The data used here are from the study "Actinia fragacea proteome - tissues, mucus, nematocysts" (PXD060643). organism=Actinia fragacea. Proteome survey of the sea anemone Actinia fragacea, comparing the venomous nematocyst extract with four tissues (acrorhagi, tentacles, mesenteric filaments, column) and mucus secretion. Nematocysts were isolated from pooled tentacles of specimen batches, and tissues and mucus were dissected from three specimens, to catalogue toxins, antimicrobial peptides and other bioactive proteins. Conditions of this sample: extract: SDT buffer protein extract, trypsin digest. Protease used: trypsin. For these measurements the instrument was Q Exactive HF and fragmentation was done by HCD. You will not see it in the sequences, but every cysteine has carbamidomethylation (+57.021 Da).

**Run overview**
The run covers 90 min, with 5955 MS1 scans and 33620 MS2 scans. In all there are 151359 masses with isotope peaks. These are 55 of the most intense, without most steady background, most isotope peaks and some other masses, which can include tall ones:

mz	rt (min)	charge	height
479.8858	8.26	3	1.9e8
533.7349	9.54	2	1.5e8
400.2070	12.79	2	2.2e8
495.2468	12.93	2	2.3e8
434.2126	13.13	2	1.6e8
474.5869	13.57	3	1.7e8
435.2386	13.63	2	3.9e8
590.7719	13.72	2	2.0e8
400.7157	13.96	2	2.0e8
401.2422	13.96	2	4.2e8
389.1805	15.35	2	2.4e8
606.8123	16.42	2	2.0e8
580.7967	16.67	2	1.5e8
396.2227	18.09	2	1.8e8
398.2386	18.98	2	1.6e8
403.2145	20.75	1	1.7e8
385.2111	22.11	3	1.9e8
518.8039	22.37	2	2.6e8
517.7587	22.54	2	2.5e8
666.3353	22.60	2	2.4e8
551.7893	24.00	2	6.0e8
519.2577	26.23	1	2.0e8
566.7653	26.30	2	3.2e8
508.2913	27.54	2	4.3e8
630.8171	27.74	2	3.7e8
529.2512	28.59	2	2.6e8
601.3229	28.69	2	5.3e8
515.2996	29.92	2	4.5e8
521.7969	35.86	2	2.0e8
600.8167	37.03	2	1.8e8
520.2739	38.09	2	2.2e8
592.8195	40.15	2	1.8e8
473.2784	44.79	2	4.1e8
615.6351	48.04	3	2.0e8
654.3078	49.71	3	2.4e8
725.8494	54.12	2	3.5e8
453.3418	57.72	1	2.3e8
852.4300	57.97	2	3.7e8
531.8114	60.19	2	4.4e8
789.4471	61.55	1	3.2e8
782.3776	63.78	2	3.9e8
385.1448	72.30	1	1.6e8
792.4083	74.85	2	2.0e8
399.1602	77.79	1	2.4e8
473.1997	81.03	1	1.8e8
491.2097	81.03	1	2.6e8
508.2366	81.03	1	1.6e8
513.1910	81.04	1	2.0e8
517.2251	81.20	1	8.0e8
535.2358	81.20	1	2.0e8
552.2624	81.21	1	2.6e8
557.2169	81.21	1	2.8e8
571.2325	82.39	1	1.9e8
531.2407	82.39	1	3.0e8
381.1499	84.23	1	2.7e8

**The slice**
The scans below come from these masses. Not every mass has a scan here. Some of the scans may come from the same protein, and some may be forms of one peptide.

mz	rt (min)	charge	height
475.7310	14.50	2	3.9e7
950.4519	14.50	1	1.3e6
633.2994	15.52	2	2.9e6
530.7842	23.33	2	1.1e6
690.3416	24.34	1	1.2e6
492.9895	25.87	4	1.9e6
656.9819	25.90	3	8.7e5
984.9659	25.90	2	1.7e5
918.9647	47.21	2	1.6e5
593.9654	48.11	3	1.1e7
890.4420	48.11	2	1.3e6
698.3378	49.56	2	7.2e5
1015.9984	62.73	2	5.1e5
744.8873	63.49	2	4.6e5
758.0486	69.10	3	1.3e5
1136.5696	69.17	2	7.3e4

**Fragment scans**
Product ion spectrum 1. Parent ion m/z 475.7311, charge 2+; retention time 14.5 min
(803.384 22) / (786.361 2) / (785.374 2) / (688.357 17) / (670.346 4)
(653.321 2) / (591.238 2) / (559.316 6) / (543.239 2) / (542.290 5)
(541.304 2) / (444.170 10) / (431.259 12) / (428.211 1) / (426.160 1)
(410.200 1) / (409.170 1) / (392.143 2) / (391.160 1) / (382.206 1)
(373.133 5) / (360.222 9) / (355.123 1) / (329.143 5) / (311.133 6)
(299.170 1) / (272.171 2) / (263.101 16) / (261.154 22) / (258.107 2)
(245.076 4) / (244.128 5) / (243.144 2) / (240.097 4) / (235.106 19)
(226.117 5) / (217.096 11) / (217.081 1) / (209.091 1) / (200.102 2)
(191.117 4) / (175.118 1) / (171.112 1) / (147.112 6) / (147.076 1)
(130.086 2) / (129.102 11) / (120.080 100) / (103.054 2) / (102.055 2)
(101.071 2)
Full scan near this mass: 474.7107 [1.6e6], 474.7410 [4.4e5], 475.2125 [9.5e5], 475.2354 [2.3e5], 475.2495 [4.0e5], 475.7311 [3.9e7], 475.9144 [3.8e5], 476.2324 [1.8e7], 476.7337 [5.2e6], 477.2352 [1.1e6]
Fragment matches: 101.07 is Imm-Q, 102.06 is Imm-E, 120.08 is Imm-F, 129.10 is y1-H2O, 130.09 is y1-NH3, 147.11 is y1, 171.11 is AV internal, 200.10 is QA internal, 217.08 is DE-CO internal, 235.11 is a2, 240.10 is EQ-H2O internal, 243.14 is y2-H2O, 244.13 is y2-NH3, 245.08 is DE internal, 258.11 is EQ internal, 261.15 is y2, 263.10 is b2, 299.17 is QAV internal, 311.13 is EQA-H2O internal, 329.14 is EQA internal, 355.12 is DEQ-H2O internal, 360.22 is y3, 373.13 is DEQ internal, 392.14 is b3, 428.21 is EQAV internal, 431.26 is y4, 444.17 is DEQA internal, 542.29 is y5-NH3, 559.32 is y5, 591.24 is b5, 670.35 is y6-H2O, 688.36 is y6, 785.37 is y7-H2O, 786.36 is y7-NH3, 803.38 is y7
Candidate: FDEQAVNK
Probability: 99%

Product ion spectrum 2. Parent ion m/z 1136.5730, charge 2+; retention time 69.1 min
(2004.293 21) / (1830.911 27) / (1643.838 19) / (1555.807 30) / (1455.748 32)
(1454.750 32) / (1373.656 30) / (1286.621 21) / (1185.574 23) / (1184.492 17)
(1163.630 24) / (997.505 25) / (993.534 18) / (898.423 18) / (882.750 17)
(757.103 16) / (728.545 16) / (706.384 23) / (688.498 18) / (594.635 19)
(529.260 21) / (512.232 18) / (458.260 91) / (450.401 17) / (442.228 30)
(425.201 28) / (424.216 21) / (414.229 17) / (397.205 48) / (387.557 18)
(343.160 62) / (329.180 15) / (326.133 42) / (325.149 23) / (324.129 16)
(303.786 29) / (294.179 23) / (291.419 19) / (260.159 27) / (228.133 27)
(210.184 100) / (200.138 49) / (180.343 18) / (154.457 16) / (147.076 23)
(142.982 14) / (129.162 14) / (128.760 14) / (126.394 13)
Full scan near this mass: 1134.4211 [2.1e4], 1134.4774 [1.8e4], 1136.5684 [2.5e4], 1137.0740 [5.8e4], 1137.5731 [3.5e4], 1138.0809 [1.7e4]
Fragment matches: 147.08 is y1, 200.14 is a2, 228.13 is b2, 260.16 is y2, 324.13 is ADH internal, 325.15 is b3-H2O, 326.13 is b3-NH3, 343.16 is b3, 414.23 is a4, 424.22 is b4-H2O, 425.20 is b4-NH3, 442.23 is b4, 458.26 is y4, 512.23 is b5-NH3, 529.26 is b5, 993.53 is y9, 1163.63 is y11, 1454.75 is y14, 1455.75 is y14 isotope, 1555.81 is y15, 1830.91 is y18
Candidate: QVDVSTSTGSFGILADHVPTIQ
Probability: 99%

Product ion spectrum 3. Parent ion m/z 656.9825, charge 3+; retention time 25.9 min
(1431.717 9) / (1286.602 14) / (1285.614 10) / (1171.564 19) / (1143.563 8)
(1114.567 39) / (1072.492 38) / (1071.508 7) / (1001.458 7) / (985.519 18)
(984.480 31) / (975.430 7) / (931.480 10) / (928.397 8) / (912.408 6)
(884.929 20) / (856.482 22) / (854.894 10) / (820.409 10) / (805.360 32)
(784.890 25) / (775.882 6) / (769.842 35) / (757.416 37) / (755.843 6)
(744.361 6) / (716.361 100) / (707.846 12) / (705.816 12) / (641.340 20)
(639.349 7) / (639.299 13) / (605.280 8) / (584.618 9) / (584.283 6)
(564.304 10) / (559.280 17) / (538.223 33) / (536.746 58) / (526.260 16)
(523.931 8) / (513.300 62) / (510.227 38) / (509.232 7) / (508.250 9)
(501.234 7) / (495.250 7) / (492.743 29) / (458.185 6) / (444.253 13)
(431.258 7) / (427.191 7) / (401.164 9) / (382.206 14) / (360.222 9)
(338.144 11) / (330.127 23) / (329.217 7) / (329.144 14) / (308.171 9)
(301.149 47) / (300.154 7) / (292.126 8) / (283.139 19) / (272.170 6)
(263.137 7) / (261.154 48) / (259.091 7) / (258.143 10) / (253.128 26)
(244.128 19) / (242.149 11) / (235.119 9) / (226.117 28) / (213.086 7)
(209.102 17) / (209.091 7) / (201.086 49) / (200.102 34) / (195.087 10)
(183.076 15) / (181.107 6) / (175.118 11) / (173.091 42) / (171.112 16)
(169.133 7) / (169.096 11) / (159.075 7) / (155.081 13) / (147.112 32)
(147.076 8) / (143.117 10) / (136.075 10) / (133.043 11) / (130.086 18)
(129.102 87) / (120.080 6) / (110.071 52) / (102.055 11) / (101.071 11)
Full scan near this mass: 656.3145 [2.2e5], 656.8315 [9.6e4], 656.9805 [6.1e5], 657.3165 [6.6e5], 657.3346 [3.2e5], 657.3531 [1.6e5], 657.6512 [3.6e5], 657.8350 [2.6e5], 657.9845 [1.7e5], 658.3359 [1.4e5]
Relative to scan 1, this peptide measures about 1018.48 Da heavier. The peaks in common include scan 1's y1, y2, y3 and y4.
Fragment matches: 101.07 is Imm-Q, 102.06 is Imm-E, 110.07 is Imm-H, 120.08 is Imm-F, 129.10 is y1-H2O, 130.09 is y1-NH3, 147.11 is y1, 173.09 is a2, 183.08 is b2-H2O, 201.09 is b2, 244.13 is y2-NH3, 261.15 is y2, 329.14 is EQA internal, 330.13 is b3, 338.14 is EAH internal, 360.22 is y3, 401.16 is b4, 431.26 is y4, 510.23 is a5, 538.22 is b5, 705.82 is b12++, 707.85 is y12-NH3++, 716.36 is y12++, 744.36 is PLDRFD internal, 769.84 is b13++, 775.88 is y13-H2O++, 784.89 is y13++, 805.36 is b14++, 820.41 is y14++, 854.89 is b15++, 884.93 is y15++, 1431.72 is y12
Candidate: AEEAHPLDRFDEQAVNK
Probability: 99%

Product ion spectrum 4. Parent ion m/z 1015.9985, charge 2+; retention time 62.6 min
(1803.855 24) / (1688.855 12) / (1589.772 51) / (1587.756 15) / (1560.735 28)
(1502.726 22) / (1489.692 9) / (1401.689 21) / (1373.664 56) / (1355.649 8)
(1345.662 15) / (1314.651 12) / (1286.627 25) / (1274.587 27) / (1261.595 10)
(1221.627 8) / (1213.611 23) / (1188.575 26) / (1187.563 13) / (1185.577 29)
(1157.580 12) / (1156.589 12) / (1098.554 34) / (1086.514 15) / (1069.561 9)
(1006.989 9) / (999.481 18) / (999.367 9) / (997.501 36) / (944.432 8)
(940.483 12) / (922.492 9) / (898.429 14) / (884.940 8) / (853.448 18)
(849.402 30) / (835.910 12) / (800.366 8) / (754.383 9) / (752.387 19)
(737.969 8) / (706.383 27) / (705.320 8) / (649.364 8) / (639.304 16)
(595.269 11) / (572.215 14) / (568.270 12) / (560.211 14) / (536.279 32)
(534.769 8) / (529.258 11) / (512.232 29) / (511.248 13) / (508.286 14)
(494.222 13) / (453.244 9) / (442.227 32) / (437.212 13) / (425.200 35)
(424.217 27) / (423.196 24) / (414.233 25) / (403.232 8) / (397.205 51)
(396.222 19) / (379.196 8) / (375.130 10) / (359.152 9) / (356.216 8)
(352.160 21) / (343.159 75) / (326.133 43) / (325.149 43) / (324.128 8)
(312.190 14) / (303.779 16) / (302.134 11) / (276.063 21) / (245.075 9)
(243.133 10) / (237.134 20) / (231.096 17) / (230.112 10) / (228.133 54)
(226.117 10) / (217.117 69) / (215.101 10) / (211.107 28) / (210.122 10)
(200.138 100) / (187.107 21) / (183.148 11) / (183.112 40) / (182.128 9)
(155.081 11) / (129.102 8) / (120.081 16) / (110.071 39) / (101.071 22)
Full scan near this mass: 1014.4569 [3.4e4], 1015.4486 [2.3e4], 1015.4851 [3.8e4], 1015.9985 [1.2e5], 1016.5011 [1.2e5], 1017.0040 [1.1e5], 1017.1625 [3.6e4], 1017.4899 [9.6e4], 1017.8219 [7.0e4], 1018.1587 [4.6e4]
Compared with scan 2, this peptide measures about 241.15 Da lighter. Shared peaks include scan 2's b2, b3, b4 and b5. Shifted by that mass: that scan's y4 to 217.12 (y2 here), y9 to 752.39 (y7 here), y11 to 922.49 (y9 here), y14 to 1213.61 (y12 here), y15 to 1314.65 (y13 here).
Fragment matches: 101.07 is a1, 110.07 is Imm-H, 120.08 is Imm-F, 187.11 is VS internal, 200.14 is a2, 210.12 is b2-H2O, 211.11 is b2-NH3, 215.10 is VD internal, 217.12 is y2, 228.13 is b2, 237.13 is HV internal, 302.13 is DVS internal, 324.13 is ADH internal, 325.15 is b3-H2O, 326.13 is b3-NH3, 343.16 is b3, 352.16 is DHV internal, 414.23 is a4, 423.20 is ADHV internal, 424.22 is b4-H2O, 425.20 is b4-NH3, 437.21 is LADH internal, 442.23 is b4, 453.24 is y4, 511.25 is b5-H2O, 512.23 is b5-NH3, 529.26 is b5, 568.27 is y5, 639.30 is y6, 752.39 is y7, 800.37 is b8-H2O, 835.91 is y17-H2O++, 849.40 is b17-H2O++, 922.49 is y9, 944.43 is b10-H2O, 1006.99 is precursor-H2O++, 1069.56 is y10, 1156.59 is y11, 1213.61 is y12, 1261.60 is b13-H2O, 1314.65 is y13, 1401.69 is y14, 1502.73 is y15, 1560.74 is b16-H2O, 1589.77 is y16, 1803.86 is y18
Candidate: QVDVSTSTGSFGILADHVPT
Probability: 99%

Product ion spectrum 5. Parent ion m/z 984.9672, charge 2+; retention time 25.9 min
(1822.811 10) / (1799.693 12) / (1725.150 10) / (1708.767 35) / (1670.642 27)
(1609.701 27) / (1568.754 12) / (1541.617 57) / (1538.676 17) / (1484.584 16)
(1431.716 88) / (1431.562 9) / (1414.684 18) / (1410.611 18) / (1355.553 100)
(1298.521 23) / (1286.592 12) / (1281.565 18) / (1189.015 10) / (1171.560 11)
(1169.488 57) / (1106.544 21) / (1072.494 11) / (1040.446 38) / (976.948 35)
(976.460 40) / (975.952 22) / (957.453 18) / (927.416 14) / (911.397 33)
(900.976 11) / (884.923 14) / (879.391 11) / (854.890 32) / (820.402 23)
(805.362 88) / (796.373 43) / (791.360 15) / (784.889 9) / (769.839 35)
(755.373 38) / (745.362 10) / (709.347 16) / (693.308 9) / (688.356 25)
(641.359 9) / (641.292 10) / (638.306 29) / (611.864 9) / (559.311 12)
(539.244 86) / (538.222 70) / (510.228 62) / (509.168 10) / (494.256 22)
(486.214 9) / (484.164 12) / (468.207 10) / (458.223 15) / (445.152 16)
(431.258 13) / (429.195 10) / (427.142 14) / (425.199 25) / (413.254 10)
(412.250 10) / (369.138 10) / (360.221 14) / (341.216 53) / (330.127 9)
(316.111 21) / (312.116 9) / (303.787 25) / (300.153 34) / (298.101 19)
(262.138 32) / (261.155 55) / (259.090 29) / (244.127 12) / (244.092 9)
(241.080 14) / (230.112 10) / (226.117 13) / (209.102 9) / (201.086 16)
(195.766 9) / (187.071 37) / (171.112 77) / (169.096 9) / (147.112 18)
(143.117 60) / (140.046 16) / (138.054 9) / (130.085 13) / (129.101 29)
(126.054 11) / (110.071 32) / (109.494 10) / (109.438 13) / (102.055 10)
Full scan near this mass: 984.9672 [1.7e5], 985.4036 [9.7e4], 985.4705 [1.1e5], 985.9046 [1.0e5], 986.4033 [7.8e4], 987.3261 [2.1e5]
The same neutral mass as scan 3, at another charge and at about the same time. Shared peaks include that scan's y1, y2, y3, y4, y12, y13++, y14++ and y15++.
Fragment matches: 102.06 is Imm-E, 110.07 is Imm-H, 129.10 is y1-H2O, 130.09 is y1-NH3, 147.11 is y1, 201.09 is b2, 244.13 is y2-NH3, 261.16 is y2, 312.12 is b3-H2O, 330.13 is b3, 360.22 is y3, 431.26 is y4, 510.23 is a5, 538.22 is b5, 559.31 is y5, 641.29 is b11++, 688.36 is y6, 769.84 is b13++, 784.89 is y13++, 805.36 is b14++, 820.40 is y14++, 854.89 is b15++, 884.92 is y15++, 975.95 is precursor-H2O++, 976.46 is precursor-NH3++, 1106.54 is y9, 1281.57 is b11, 1410.61 is b12, 1414.68 is y12-NH3, 1431.72 is y12, 1538.68 is b13, 1568.75 is y13, 1609.70 is b14, 1708.77 is b15, 1822.81 is b16
Candidate: AEEAHPLDRFDEQAVNK
Probability: 99%

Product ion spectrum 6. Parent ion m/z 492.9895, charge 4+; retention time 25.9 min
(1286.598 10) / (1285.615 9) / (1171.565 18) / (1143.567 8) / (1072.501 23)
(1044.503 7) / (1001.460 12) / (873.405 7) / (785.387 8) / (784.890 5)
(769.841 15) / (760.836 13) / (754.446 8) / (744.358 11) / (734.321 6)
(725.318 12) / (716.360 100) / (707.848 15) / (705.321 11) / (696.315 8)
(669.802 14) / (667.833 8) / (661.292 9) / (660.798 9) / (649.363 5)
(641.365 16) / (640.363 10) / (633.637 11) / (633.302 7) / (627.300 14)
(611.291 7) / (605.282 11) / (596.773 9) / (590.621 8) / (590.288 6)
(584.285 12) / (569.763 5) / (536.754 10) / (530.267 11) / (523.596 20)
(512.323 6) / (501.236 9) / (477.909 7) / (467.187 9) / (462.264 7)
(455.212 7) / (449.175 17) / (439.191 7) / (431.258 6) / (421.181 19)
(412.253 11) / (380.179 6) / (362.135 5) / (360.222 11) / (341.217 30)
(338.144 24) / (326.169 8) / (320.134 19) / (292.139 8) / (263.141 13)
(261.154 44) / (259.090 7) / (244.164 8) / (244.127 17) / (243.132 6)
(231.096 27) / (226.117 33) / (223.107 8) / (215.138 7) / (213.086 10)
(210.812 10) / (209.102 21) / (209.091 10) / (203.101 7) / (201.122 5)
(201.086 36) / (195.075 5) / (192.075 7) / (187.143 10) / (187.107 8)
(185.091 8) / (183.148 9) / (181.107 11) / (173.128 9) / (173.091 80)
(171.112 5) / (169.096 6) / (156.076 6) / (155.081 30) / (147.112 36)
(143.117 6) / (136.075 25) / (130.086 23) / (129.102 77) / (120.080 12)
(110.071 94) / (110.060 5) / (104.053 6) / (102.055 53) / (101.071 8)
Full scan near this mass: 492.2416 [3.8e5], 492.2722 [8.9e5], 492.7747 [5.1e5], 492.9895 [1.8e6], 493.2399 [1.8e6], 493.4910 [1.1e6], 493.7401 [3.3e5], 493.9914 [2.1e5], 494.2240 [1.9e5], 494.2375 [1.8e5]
Same neutral mass as scan 3, in a different charge state and at about the same time. Recurring here: scan 3's b2, b13++, y1, y2, y3, y4, y12++ and y13++.
Fragment matches: 101.07 is Imm-Q, 102.06 is Imm-E, 110.07 is Imm-H, 120.08 is Imm-F, 129.10 is y1-H2O, 130.09 is y1-NH3, 147.11 is y1, 173.09 is a2, 201.09 is b2, 244.13 is y2-NH3, 261.15 is y2, 320.13 is EAH-H2O internal, 326.17 is PLD internal, 338.14 is EAH internal, 360.22 is y3, 431.26 is y4, 467.19 is EEAH internal, 477.91 is y12+++, 501.24 is b9-H2O++, 523.60 is y13+++, 590.29 is y15+++, 590.62 is y15+++ isotope, 611.29 is y10++, 633.30 is y16+++, 633.64 is y16+++ isotope, 667.83 is y11++, 707.85 is y12-NH3++, 716.36 is y12++, 744.36 is PLDRFD internal, 760.84 is b13-H2O++, 769.84 is b13++, 784.89 is y13++, 785.39 is y13++ isotope
Candidate: AEEAHPLDRFDEQAVNK
Probability: 99%

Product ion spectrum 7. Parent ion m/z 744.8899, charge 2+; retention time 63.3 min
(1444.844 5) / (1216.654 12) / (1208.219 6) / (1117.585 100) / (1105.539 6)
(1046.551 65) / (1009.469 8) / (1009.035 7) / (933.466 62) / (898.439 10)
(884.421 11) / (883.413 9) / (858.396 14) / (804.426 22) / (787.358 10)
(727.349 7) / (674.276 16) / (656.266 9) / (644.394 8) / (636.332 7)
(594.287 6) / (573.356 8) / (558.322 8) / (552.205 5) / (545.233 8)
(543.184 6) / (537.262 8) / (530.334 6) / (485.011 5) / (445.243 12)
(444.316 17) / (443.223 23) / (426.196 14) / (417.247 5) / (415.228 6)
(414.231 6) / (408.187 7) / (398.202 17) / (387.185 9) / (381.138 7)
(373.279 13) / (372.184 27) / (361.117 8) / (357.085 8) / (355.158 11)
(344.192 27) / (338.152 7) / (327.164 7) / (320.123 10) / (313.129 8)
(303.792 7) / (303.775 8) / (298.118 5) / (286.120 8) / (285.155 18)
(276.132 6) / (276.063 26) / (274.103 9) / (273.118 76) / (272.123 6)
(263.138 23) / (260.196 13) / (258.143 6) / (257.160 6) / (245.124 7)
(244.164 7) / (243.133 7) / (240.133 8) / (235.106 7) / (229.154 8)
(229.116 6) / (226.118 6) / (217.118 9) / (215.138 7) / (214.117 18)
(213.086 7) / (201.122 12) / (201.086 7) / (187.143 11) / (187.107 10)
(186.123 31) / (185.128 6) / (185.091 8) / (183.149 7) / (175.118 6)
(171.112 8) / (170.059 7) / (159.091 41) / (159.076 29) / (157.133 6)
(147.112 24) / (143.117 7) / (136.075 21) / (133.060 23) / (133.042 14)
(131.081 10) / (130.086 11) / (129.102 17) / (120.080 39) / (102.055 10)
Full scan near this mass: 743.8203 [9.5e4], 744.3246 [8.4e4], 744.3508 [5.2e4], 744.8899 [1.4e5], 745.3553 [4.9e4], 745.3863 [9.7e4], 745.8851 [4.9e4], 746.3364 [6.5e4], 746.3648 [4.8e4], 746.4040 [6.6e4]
Fragment matches: 102.06 is Imm-E, 129.10 is y1-H2O, 130.09 is y1-NH3, 131.08 is a2, 133.04 is Imm-C(cam), 147.11 is y1, 159.08 is b2, 245.12 is a3, 260.20 is y2, 272.12 is AEA internal, 273.12 is b3, 285.16 is ANV internal, 344.19 is a4, 355.16 is b4-NH3, 361.12 is ECA internal, 372.18 is b4, 373.28 is y3, 415.23 is a5, 426.20 is b5-NH3, 443.22 is b5, 444.32 is y4, 573.36 is y5, 644.39 is y6, 804.43 is y7, 933.47 is y8, 1046.55 is y9, 1117.59 is y10, 1216.65 is y11
Candidate: SANVAIECAEALLK
Probability: 99%

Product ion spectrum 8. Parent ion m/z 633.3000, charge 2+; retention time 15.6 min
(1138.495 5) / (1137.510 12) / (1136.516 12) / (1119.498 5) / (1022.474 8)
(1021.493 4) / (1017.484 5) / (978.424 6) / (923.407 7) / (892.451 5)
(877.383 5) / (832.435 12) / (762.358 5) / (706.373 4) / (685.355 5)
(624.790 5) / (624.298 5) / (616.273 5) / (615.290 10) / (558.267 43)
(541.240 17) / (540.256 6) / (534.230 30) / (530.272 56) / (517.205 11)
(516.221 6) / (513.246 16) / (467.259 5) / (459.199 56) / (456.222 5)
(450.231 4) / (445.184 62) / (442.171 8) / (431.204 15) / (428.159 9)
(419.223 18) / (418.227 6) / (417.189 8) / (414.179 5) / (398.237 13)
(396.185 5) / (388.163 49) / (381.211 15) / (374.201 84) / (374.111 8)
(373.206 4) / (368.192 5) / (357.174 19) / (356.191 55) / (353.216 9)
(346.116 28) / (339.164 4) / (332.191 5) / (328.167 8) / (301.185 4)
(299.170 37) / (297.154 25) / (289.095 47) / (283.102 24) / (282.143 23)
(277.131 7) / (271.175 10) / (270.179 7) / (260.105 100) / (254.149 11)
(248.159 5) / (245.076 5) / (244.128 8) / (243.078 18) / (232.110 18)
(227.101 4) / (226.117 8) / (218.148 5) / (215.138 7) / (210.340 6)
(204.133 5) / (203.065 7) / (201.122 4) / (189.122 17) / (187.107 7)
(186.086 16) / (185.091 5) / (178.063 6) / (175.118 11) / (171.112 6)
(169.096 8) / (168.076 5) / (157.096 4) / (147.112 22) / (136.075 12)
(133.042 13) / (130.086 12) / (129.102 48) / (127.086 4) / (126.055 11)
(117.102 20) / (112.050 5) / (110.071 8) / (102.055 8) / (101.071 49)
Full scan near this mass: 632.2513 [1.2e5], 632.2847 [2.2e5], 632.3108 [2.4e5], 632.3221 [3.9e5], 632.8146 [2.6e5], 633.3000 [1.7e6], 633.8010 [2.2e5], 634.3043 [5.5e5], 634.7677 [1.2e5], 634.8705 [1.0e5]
Fragment matches: 101.07 is Imm-Q, 102.06 is Imm-E, 129.10 is y1-H2O, 130.09 is y1-NH3, 147.11 is y1, 201.12 is y2-NH3, 218.15 is y2, 226.12 is b2-H2O, 227.10 is b2-NH3, 244.13 is b2, 271.18 is y3-H2O, 396.19 is y7-NH3++, 418.23 is y4, 624.30 is precursor-H2O++, 624.79 is precursor-NH3++, 923.41 is y8, 1022.47 is y9, 1119.50 is b10, 1137.51 is y10
Candidate: KDVDQFDEAAK
Probability: 90%

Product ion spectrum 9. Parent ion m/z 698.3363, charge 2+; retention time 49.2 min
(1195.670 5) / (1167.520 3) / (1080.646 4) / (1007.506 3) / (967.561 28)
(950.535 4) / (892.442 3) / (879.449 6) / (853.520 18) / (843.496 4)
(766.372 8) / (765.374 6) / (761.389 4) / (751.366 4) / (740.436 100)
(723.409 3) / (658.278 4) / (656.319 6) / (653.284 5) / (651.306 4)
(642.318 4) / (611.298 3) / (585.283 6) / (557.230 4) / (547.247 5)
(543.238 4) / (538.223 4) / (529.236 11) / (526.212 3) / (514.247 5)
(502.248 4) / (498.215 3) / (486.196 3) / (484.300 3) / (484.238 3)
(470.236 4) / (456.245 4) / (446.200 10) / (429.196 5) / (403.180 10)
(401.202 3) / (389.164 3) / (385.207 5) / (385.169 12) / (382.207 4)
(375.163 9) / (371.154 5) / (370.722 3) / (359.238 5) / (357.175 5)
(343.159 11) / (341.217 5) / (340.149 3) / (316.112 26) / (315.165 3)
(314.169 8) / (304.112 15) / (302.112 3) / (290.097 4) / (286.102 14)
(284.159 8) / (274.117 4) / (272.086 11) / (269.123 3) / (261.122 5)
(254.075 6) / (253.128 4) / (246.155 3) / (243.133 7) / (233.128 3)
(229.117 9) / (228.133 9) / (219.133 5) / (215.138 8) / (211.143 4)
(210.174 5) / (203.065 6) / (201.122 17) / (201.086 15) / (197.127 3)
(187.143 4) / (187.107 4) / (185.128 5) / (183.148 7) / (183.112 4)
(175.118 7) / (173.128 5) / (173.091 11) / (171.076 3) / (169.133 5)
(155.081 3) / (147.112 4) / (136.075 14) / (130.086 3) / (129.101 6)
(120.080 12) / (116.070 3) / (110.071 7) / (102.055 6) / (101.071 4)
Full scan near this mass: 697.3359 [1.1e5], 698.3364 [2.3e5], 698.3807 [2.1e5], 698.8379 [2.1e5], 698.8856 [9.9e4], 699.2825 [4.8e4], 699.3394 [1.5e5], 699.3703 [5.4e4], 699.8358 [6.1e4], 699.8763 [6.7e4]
Fragment matches: 101.07 is Imm-Q, 102.06 is Imm-E, 110.07 is Imm-H, 116.07 is y1, 203.07 is b2, 253.13 is y2, 272.09 is b3-H2O, 290.10 is b3, 371.15 is b4-H2O, 389.16 is b4, 653.28 is y6, 766.37 is y7, 879.45 is y8, 1007.51 is y9
Candidate: DSSVQILAEEAHP
Probability: 90%

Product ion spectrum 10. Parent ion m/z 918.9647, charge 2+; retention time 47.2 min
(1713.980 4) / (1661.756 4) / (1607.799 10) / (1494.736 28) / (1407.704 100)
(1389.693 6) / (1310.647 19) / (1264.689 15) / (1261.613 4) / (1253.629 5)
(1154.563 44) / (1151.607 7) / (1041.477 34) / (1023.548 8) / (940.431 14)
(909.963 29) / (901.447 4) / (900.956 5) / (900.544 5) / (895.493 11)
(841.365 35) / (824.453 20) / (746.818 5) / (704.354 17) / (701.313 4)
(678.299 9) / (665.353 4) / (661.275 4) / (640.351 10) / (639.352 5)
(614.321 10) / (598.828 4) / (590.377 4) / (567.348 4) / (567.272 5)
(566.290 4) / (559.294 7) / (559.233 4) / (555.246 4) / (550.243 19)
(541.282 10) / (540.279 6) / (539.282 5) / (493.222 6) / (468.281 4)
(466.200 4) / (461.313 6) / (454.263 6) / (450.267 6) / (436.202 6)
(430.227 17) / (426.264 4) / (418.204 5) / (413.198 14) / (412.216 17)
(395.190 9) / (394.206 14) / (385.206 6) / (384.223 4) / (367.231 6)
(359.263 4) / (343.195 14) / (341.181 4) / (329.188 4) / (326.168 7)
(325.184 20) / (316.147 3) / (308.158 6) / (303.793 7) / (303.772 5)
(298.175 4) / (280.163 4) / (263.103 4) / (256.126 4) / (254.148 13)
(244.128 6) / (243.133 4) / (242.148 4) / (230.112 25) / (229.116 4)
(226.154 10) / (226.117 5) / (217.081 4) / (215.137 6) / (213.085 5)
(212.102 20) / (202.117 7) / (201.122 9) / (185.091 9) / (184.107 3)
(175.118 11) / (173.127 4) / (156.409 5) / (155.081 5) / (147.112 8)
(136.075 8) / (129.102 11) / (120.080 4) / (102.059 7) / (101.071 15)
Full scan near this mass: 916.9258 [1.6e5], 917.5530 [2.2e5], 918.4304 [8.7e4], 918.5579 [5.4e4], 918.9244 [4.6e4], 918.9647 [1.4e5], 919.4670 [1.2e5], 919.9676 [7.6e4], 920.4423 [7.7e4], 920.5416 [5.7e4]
Fragment matches: 101.07 is a1, 129.10 is y1-H2O, 136.08 is Imm-Y, 147.11 is y1, 155.08 is PG internal, 173.13 is LS-CO internal, 185.09 is SP internal, 201.12 is LS internal, 202.12 is a2, 212.10 is b2-H2O, 213.09 is b2-NH3, 215.14 is TL internal, 230.11 is b2, 244.13 is y2-H2O, 254.15 is PGV internal, 280.16 is LSP-H2O internal, 298.18 is LSP internal, 325.18 is b3-H2O, 326.17 is b3-NH3, 341.18 is SPGV internal, 343.20 is b3, 367.23 is PGVL internal, 412.22 is b4-H2O, 413.20 is b4-NH3, 430.23 is b4, 436.20 is y4, 468.28 is PGVLT internal, 493.22 is y5, 550.24 is y6, 566.29 is b6-H2O, 567.27 is b6-NH3, 567.35 is PGVLTV internal, 661.28 is y7-NH3, 665.35 is b7-H2O, 678.30 is y7, 704.35 is y14++, 841.37 is y8, 909.96 is precursor-H2O++, 940.43 is y9, 1041.48 is y10, 1154.56 is y11, 1253.63 is y12, 1310.65 is y13, 1389.69 is y14-H2O, 1407.70 is y14, 1494.74 is y15
Candidate: QTLSPGVLTVYQGGSSDK
Probability: 99%

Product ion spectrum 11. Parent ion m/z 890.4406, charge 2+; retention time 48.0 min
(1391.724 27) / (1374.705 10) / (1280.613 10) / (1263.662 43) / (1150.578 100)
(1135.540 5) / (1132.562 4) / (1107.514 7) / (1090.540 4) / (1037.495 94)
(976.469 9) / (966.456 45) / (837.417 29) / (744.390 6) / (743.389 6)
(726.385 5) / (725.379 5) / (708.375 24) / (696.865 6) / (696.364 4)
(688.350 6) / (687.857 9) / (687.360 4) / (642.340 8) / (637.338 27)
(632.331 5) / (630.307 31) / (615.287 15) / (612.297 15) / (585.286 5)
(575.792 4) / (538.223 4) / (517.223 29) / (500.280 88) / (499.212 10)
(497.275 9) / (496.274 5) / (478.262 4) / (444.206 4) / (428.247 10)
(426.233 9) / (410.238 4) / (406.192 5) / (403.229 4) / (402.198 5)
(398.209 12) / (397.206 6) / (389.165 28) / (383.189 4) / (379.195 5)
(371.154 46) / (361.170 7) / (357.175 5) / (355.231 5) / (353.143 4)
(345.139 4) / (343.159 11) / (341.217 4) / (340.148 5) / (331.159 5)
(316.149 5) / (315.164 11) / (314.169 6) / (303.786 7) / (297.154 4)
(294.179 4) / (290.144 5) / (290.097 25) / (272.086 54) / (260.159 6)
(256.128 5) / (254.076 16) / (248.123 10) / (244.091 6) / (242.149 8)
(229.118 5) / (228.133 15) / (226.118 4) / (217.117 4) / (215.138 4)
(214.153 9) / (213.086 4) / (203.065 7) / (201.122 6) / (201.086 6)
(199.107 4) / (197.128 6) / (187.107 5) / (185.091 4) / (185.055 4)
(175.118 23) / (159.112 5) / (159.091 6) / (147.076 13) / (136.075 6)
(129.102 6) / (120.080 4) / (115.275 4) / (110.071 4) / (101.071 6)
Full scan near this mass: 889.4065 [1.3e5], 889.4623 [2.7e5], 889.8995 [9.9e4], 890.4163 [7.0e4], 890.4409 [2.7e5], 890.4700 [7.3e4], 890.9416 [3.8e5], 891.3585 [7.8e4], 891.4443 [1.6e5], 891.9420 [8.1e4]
Relative to scan 9, the neutral mass is about 384.21 Da heavier. Recurring here: scan 9's b2, b3 and b4. Shifted by that mass: scan 9's y1 to 500.28 (y4 here), y2 to 637.34 (y5 here), y6 to 1037.50 (y9 here), y7 to 1150.58 (y10 here), y8 to 1263.66 (y11 here).
Fragment matches: 101.07 is Imm-Q, 110.07 is Imm-H, 159.11 is SV-CO internal, 175.12 is y1, 185.06 is b2-H2O, 187.11 is SV internal, 201.09 is AE internal, 201.12 is LD-CO internal, 203.07 is b2, 214.15 is QI-CO internal, 228.13 is VQ internal, 229.12 is LD internal, 242.15 is QI internal, 272.09 is b3-H2O, 290.10 is b3, 290.14 is y2, 297.15 is SVQ-H2O internal, 314.17 is LAE internal, 315.16 is SVQ internal, 341.22 is VQI internal, 355.23 is QIL internal, 361.17 is a4, 371.15 is b4-H2O, 389.17 is b4, 402.20 is SSVQ internal, 403.23 is y3, 428.25 is SVQI internal, 499.21 is b5-H2O, 500.28 is y4, 517.22 is b5, 575.79 is y10++, 612.30 is b6-H2O, 630.31 is b6, 632.33 is y11++, 637.34 is y5, 687.36 is y12-H2O++, 687.86 is y12-NH3++, 696.36 is y12++, 708.38 is y6, 725.38 is b7-H2O, 743.39 is b7, 837.42 is y7, 966.46 is y8, 1037.50 is y9, 1132.56 is y10-H2O, 1150.58 is y10, 1263.66 is y11, 1280.61 is b12, 1374.71 is y12-NH3, 1391.72 is y12
Candidate: DSSVQILAEEAHPLDR
Probability: 99%

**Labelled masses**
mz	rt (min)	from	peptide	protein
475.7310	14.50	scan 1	FDEQAVNK	ATP synthase F(1) complex subunit delta, mitochondrial (A0A6P8HT25)
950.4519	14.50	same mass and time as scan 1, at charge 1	FDEQAVNK	ATP synthase F(1) complex subunit delta, mitochondrial (A0A6P8HT25)
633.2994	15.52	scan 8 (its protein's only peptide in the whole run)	KDVDQFDEAAK	X-ray repair cross-complementing protein 5 (A0A6P8H938) (rests on one peptide)
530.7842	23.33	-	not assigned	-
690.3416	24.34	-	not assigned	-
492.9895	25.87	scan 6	AEEAHPLDRFDEQAVNK	ATP synthase F(1) complex subunit delta, mitochondrial (A0A6P8HT25)
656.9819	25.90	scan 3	AEEAHPLDRFDEQAVNK	ATP synthase F(1) complex subunit delta, mitochondrial (A0A6P8HT25)
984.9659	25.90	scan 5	AEEAHPLDRFDEQAVNK	ATP synthase F(1) complex subunit delta, mitochondrial (A0A6P8HT25)
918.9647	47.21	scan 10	QTLSPGVLTVYQGGSSDK	ATP synthase F(1) complex subunit delta, mitochondrial (A0A6P8HT25)
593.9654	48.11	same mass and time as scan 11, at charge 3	DSSVQILAEEAHPLDR	ATP synthase F(1) complex subunit delta, mitochondrial (A0A6P8HT25)
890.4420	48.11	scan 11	DSSVQILAEEAHPLDR	ATP synthase F(1) complex subunit delta, mitochondrial (A0A6P8HT25)
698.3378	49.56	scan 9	DSSVQILAEEAHP	ATP synthase F(1) complex subunit delta, mitochondrial (A0A6P8HT25)
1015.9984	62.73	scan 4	QVDVSTSTGSFGILADHVPT	ATP synthase F(1) complex subunit delta, mitochondrial (A0A6P8HT25)
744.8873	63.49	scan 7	SANVAIECAEALLK	ATP synthase F(1) complex subunit delta, mitochondrial (A0A6P8HT25)
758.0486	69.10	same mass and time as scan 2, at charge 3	QVDVSTSTGSFGILADHVPTIQ	ATP synthase F(1) complex subunit delta, mitochondrial (A0A6P8HT25)
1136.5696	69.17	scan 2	QVDVSTSTGSFGILADHVPTIQ	ATP synthase F(1) complex subunit delta, mitochondrial (A0A6P8HT25)

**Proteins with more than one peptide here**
- Scans 1, 2, 3, 4, 5, 6, 7, 9, 10 and 11: 8 peptides of ATP synthase F(1) complex subunit delta, mitochondrial (LOC116294842, A0A6P8HT25, Actinia tenebrosa). These scans cover residues 54-92, 105-128 and 148-161 of its 165 residues.